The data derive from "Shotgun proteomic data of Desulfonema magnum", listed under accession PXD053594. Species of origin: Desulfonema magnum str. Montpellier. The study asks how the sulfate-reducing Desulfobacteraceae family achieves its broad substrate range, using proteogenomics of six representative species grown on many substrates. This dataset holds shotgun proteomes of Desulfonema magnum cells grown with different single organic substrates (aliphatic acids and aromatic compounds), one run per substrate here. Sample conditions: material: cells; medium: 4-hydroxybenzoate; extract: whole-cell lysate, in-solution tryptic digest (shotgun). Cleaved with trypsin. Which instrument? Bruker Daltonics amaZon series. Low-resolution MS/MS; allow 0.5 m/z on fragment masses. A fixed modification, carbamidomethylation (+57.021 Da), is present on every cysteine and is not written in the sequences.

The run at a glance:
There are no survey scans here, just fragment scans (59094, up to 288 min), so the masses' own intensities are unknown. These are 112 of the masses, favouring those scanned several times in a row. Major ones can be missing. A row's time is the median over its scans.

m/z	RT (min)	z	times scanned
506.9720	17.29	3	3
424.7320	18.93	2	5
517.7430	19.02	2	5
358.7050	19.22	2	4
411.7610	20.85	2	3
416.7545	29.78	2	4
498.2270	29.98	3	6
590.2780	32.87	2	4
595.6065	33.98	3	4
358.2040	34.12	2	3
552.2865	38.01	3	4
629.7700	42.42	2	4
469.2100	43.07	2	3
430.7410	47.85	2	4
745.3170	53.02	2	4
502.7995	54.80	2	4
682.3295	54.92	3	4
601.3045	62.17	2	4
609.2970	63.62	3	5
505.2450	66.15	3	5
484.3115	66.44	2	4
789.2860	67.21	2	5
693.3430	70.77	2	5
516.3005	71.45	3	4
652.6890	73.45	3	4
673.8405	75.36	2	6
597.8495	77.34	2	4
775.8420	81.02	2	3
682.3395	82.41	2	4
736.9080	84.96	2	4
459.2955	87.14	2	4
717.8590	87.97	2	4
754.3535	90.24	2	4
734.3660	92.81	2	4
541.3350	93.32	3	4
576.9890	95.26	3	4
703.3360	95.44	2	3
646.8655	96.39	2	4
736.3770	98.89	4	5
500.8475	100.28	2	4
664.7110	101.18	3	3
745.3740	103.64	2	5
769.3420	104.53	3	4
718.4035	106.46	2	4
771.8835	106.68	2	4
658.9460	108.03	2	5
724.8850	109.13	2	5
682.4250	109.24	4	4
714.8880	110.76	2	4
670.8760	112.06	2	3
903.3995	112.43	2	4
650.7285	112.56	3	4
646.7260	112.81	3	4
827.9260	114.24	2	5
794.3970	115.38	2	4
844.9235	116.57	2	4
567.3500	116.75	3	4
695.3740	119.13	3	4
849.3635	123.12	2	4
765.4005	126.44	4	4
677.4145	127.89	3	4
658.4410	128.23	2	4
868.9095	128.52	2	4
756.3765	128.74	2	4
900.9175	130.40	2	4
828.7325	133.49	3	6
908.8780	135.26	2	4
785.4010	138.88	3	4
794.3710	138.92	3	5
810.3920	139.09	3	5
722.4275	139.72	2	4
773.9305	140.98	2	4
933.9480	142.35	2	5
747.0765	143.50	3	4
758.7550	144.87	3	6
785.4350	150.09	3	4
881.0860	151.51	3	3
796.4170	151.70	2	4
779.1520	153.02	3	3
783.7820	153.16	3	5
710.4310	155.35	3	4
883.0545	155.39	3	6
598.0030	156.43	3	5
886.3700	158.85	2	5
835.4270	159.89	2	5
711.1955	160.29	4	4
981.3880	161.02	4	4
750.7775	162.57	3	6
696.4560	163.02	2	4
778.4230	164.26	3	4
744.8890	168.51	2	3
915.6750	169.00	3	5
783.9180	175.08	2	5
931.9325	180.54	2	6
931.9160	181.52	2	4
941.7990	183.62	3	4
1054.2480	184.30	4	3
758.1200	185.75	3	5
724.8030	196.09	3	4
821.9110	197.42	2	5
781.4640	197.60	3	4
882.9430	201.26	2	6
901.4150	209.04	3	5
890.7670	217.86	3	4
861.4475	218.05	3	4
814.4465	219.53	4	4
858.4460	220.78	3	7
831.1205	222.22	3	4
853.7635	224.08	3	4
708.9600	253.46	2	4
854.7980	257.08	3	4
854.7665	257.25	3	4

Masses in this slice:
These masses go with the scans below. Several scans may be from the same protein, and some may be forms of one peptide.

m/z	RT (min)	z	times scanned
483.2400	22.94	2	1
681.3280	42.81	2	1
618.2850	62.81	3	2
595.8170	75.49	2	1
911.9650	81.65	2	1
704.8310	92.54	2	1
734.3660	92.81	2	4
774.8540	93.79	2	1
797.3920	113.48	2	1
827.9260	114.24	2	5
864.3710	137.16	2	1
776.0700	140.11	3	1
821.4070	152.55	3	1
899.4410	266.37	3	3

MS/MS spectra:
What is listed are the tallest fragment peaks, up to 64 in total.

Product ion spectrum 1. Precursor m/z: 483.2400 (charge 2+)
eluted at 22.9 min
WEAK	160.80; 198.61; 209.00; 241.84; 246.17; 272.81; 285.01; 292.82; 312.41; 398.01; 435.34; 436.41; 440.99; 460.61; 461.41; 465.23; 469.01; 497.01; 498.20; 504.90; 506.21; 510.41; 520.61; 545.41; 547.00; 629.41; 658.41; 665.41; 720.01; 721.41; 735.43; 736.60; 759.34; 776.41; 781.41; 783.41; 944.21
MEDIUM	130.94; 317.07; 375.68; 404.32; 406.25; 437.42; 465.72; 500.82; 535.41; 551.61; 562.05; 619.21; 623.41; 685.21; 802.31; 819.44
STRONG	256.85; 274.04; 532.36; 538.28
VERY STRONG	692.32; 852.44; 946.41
Interpretation: ICCQSAVK [0.99]
Protein: 4Fe-4S dicluster domain-containing protein (dnm_036620, A0A975GP77)
Peaks accounted for:
692.32  y6
852.44  y7
274.04  b2
532.36  y5
404.32  y4
317.07  y3
802.31  b7-NH3
819.44  b7
406.25  a3

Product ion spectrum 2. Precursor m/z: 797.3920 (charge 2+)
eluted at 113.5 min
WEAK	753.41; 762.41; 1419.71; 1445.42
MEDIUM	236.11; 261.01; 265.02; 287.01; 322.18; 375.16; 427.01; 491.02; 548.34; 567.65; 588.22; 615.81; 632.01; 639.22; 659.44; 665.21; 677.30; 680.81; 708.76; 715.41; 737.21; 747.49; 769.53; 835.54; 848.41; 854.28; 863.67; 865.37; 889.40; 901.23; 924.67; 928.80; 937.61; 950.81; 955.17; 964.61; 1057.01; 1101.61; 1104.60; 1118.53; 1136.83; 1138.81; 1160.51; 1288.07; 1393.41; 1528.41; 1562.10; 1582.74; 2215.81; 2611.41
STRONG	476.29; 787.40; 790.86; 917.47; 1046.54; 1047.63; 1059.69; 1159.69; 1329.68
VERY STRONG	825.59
Interpretation: TYGLLEDYYTEAR [0.99]
Protein: 4Fe-4S dicluster domain-containing protein (dnm_036620, A0A975GP77)
Peaks accounted for:
917.47  y7
1046.54  y8
1329.68  y11
1159.69  y9
476.29  y4
1047.63  y8 M+1
659.44  b6-H2O
677.30  b6
265.02  b2
1118.53  b9
322.18  b3
548.34  b5
639.22  y5
375.16  y3
937.61  b8-H2O
1160.51  y9 M+1
1419.71  b12

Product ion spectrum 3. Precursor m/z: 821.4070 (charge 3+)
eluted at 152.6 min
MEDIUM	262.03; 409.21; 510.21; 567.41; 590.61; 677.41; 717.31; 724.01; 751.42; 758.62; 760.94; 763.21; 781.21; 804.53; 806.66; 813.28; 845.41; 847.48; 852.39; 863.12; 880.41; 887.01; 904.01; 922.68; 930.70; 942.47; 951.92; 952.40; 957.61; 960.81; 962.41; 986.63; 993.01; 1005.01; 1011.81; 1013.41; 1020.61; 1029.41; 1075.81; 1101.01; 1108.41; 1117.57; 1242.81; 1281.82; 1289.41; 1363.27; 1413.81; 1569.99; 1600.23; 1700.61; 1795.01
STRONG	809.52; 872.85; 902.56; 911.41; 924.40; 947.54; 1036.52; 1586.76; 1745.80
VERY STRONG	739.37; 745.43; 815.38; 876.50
Interpretation: DIPESVTEASAAACLAGTDIVESR [0.90]
Protein: 4Fe-4S dicluster domain-containing protein (dnm_036620, A0A975GP77)
Peaks accounted for:
876.50  y8
815.38  prec-H2O+++
1586.76  b16
872.85  b18++
1036.52  b21++
902.56  y18-H2O++
911.41  y18++
947.54  y9
924.40  b9-H2O
1117.57  y22++
1101.01  b22++
960.81  y19++
942.47  b9
760.94  y15++
717.31  y14++
1029.41  b10
951.92  y19-H2O++
758.62  b15++

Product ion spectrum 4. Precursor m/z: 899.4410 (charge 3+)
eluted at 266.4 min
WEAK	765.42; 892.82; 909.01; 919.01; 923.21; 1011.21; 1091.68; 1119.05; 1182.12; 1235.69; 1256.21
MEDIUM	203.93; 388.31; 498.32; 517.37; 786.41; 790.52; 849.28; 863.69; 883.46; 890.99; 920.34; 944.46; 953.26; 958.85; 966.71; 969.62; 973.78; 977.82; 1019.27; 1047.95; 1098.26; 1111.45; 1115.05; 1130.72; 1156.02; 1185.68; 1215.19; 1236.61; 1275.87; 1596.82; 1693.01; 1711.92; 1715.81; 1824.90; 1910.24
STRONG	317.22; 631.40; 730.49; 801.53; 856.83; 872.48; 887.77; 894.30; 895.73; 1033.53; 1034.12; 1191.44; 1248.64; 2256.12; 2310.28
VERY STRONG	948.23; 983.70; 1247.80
Interpretation: EVVDPEDVDMLQDLIIAAVNEALGK [0.90]
Protein: Nucleoid-associated protein dnm_020120 (dnm_020120, A0A975GLU4)
Peaks accounted for:
983.70  b18++
948.23  y18-H2O++ or b17++
730.49  y7
801.53  y8
631.40  y6
317.22  y3
856.83  b15++
1033.53  b19++
872.48  y9
1824.90  b16
388.31  y4
1711.92  b15
1275.87  b24++
517.37  y5
1111.45  b10-H2O
883.46  b8

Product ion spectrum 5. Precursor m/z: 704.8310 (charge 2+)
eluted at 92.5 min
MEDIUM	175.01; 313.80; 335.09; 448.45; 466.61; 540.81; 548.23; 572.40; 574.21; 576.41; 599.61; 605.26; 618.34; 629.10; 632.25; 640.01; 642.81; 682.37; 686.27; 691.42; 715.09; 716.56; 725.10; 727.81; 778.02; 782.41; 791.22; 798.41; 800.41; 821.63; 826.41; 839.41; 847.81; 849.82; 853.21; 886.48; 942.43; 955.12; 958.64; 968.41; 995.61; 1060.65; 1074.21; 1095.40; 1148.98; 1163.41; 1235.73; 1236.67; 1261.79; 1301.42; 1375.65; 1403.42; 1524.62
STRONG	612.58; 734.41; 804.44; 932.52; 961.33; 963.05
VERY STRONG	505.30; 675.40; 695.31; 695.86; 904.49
Interpretation: ALEYGAEGIGLCR [0.99]
Protein: Pyruvate, phosphate dikinase (ppdK, A0A975BT53)
Peaks accounted for:
505.30  y4
695.86  prec-H2O++
675.40  y6
904.49  b9
612.58  y11++
734.41  b7
804.44  y7
932.52  y9
448.45  y3
618.34  y5
886.48  b9-H2O
335.09  y2
548.23  y10++
605.26  b6
175.01  y1

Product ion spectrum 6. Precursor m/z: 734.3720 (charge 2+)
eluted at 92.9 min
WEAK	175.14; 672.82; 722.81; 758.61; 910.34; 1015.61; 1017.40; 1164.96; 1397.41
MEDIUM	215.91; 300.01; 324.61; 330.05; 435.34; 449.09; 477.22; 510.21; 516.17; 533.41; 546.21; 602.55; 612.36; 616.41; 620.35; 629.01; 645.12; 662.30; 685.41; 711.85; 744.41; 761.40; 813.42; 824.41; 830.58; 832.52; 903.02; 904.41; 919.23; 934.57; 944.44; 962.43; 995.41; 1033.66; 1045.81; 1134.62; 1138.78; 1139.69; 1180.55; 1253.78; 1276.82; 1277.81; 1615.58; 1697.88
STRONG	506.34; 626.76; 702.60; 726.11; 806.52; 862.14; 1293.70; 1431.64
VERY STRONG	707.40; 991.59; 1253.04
Interpretation: SQNFGQVSNAFIR [0.99]
Protein: TerD domain-containing protein (dnm_090450, A0A975GTG2)
Peaks accounted for:
707.40  y6
991.59  y9
806.52  y7
626.76  y11++
506.34  y4
1293.70  b12
761.40  b7
435.34  y3
620.35  y5
477.22  b4
962.43  b9
662.30  b6
516.17  b5-H2O
744.41  b7-NH3
330.05  b3
934.57  y8
944.44  b9-H2O
1033.66  b10
1138.78  y10
1139.69  y10 M+1
1180.55  b11
175.14  y1
1015.61  b10-H2O

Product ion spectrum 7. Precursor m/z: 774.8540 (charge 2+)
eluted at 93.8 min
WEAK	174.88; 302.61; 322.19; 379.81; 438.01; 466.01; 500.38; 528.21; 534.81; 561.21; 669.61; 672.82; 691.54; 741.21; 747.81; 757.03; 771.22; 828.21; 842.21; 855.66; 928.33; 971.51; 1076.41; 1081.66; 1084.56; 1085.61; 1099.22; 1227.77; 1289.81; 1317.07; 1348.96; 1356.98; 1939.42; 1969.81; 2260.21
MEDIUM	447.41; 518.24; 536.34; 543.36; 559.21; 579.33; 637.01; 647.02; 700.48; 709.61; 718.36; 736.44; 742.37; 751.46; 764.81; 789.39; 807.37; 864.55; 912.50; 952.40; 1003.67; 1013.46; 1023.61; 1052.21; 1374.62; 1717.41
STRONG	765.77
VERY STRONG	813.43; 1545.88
Interpretation: TEAYATVAYEQFR [0.99]
Protein: Pyridoxal-phosphate dependent enzyme domain-containing protein (dnm_022990, A0A975GMX3)
Peaks accounted for:
813.43  y6
765.77  prec-H2O++
742.37  y5
718.36  b7-H2O
579.33  y4
789.39  b8-H2O
736.44  b7
912.50  y7
536.34  b5
1374.62  b12
807.37  b8
1013.46  y8
952.40  b9-H2O
518.24  b5-H2O
322.19  y2
561.21  y4-H2O
1227.77  b11
1081.66  b10-H2O
1084.56  y9

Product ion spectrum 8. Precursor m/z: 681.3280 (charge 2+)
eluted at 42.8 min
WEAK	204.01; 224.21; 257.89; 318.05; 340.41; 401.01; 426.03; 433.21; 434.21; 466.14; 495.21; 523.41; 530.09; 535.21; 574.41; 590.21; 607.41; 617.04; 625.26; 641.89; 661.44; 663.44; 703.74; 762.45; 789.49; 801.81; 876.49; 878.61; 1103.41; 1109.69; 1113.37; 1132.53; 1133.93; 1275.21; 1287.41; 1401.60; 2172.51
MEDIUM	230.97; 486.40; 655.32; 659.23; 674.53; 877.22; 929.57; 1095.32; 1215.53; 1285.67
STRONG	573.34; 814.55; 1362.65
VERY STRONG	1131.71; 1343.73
Interpretation: TESDDLKSPIEK [0.99]
Protein: Uncharacterized protein (dnm_047790, A0A975BND6)
Peaks accounted for:
1131.71  y10
573.34  y5
814.55  y7
1215.53  b11
486.40  y4
929.57  y8
230.97  b2
530.09  b5-H2O
789.49  b7
1132.53  y10 M+1
574.41  y5 M+1
876.49  b8
433.21  b4
661.44  b6
318.05  b3

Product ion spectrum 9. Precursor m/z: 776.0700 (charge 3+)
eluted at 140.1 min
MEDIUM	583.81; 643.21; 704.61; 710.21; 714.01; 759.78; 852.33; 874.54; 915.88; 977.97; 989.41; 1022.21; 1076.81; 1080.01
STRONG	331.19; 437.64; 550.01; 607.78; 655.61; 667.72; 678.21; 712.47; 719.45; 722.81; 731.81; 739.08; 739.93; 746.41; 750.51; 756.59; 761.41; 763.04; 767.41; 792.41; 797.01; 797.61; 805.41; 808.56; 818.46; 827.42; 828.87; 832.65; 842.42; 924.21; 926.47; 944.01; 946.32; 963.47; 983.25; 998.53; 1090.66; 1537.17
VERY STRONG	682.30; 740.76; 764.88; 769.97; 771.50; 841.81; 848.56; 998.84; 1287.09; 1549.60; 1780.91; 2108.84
Interpretation: ADGQAETYREELDGFSILIAK [0.99]
Protein: ATP synthase subunit delta (atpH, A0A975BXX5)
Peaks accounted for:
769.97  prec-H2O+++
841.81  b15++
682.30  b12++
998.84  b18++
2108.84  b19
848.56  y8
739.93  b13++
827.42  y14++
331.19  y3
667.72  y12++
963.47  y9
746.41  y13++ or y20-H2O+++
1090.66  b20++
1076.81  y10
989.41  b18-H2O++
759.78  b14-NH3++ or b14-H2O++
714.01  y19+++
977.97  y17++

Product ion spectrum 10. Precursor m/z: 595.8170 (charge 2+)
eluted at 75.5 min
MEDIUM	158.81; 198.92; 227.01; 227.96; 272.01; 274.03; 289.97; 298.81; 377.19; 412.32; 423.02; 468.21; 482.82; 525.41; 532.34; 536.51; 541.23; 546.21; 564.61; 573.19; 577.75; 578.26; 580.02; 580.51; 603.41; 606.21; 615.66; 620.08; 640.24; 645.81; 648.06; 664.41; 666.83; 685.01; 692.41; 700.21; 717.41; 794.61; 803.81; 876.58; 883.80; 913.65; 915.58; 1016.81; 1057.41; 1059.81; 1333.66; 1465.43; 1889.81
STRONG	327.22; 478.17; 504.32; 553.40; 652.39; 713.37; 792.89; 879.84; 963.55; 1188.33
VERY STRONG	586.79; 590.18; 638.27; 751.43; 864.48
Interpretation: INVILCTSDR [0.99]
Protein: ATP synthase gamma chain (atpG, A0A975BWY2)
Peaks accounted for:
586.79  prec-H2O++
638.27  y5
751.43  y6
864.48  y7
963.55  y8
327.22  b3
553.40  b5
478.17  y4
713.37  b6
525.41  a5
227.96  b2
289.97  y2
377.19  y3
536.51  b5-NH3
412.32  a4

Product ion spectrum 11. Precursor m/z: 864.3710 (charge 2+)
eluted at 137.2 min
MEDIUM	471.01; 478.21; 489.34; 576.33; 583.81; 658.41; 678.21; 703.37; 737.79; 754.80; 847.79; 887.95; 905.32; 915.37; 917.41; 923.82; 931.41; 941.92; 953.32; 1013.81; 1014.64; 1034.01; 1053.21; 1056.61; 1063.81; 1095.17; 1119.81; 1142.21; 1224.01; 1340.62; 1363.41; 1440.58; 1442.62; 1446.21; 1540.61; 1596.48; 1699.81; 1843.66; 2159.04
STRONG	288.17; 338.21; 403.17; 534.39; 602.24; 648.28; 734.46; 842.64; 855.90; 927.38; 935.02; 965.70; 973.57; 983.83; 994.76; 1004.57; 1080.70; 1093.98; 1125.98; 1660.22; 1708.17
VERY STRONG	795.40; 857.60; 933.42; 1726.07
Interpretation: MGADLDCAVFNMDIR [0.99]
Protein: 4Fe-4S dicluster domain-containing protein (dnm_036620, A0A975GP77)
Peaks accounted for:
795.40  y6
933.42  b9
648.28  y5
288.17  y2
1080.70  b10
403.17  y3
965.70  y8
534.39  y4
1440.58  b13
915.37  b9-H2O

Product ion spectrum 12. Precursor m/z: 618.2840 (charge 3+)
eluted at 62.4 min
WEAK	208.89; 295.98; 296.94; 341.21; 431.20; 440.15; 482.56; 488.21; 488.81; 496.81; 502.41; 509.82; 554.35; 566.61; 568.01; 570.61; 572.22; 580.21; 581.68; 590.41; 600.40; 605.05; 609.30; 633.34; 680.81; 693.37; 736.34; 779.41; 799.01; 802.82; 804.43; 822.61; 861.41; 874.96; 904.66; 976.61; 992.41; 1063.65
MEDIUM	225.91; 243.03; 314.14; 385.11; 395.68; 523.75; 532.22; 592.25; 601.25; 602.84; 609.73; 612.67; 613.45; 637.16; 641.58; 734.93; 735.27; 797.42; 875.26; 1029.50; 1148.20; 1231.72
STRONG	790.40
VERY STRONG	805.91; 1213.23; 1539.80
Interpretation: NQAAWVHANAPDMATQK [0.99]
Protein: 4Fe-4S dicluster domain-containing protein (dnm_036620, A0A975GP77)
Peaks accounted for:
805.91  y15++
1539.80  y14
790.40  y7
395.68  y7++ or y11+++
612.67  prec-H2O+++
243.03  b2
592.25  y11++
641.58  y12++
735.27  y13++
532.22  b10++
314.14  b3
1029.50  y10-NH3
385.11  b4
554.35  b5-NH3
779.41  a7
693.37  y6
992.41  b9
1063.65  b10
496.81  b9++

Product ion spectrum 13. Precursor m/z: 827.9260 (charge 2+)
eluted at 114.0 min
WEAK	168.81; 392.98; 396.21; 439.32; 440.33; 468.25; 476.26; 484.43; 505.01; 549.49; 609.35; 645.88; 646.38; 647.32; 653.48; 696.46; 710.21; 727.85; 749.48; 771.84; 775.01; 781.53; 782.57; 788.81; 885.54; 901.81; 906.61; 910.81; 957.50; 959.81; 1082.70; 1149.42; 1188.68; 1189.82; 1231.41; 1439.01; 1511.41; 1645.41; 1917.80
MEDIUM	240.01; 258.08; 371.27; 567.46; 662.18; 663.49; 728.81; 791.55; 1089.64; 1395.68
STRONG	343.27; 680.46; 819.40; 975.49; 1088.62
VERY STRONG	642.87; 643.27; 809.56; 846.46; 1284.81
Interpretation: ADVHGSIEAITDSLVK [0.60] / none of these [0.40]
Protein: Translation initiation factor IF-2 (infB, A0A975GV79), if the peptide is right
Peaks accounted for:
846.46  y8
809.56  b8
975.49  y9
680.46  b7
1088.62  y10
791.55  b8-H2O
567.46  b6
258.08  a3
1089.64  y10 M+1
781.53  a8
957.50  y9-H2O

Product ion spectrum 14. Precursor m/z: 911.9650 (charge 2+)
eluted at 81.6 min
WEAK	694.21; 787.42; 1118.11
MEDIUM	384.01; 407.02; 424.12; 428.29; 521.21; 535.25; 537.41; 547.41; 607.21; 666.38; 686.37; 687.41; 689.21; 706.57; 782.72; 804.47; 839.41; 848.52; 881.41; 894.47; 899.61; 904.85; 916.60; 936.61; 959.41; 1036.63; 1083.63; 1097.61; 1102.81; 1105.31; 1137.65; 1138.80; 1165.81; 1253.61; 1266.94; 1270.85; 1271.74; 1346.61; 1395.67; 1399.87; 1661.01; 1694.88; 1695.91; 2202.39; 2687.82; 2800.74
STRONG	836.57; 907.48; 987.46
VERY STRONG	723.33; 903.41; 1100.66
Interpretation: KGEIEETEAIGLENYK [0.99]
Protein: Uncharacterized protein (dnm_037780, A0A975BLP5)
Peaks accounted for:
903.41  prec-H2O++
723.33  y6
1100.66  b10
907.48  y8
987.46  b9
836.57  y7
1137.65  y10
424.12  y3
1271.74  b12 M+1
1270.85  b12
535.25  y4-H2O
686.37  b6
1036.63  y9
666.38  y5
1138.80  y10 M+1
1253.61  b12-NH3
1399.87  b13
1083.63  b10-NH3
706.57  y6-NH3
1694.88  y15
1395.67  y12
899.61  b8-NH3
916.60  b8
428.29  b4
959.41  a9
787.42  b7

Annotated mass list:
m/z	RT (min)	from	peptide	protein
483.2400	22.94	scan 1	ICCQSAVK	4Fe-4S dicluster domain-containing protein (A0A975GP77)
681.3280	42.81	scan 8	TESDDLKSPIEK	Uncharacterized protein (A0A975BND6)
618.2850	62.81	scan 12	NQAAWVHANAPDMATQK	4Fe-4S dicluster domain-containing protein (A0A975GP77)
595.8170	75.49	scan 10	INVILCTSDR	atpG
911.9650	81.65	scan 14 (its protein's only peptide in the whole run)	KGEIEETEAIGLENYK	Uncharacterized protein (A0A975BLP5) (rests on one peptide)
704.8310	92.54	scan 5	ALEYGAEGIGLCR	ppdK
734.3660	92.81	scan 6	SQNFGQVSNAFIR	TerD domain-containing protein (A0A975GTG2)
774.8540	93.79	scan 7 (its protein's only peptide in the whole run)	TEAYATVAYEQFR	Pyridoxal-phosphate dependent enzyme domain-containing protein (A0A975GMX3) (rests on one peptide)
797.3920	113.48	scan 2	TYGLLEDYYTEAR	4Fe-4S dicluster domain-containing protein (A0A975GP77)
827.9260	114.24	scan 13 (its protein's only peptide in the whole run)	ADVHGSIEAITDSLVK (uncertain)	infB, if the peptide is right (rests on one peptide)
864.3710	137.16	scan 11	MGADLDCAVFNMDIR	4Fe-4S dicluster domain-containing protein (A0A975GP77)
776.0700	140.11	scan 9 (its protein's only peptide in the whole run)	ADGQAETYREELDGFSILIAK	atpH (rests on one peptide)
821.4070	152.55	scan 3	DIPESVTEASAAACLAGTDIVESR	4Fe-4S dicluster domain-containing protein (A0A975GP77)
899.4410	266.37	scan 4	EVVDPEDVDMLQDLIIAAVNEALGK	Nucleoid-associated protein dnm_020120 (A0A975GLU4)

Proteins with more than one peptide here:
- Scans 1, 2, 3, 11 and 12: 5 peptides of 4Fe-4S dicluster domain-containing protein (dnm_036620, A0A975GP77). These scans cover residues 231-245, 357-380, 497-513, 707-714 and 737-749 of its 953 residues.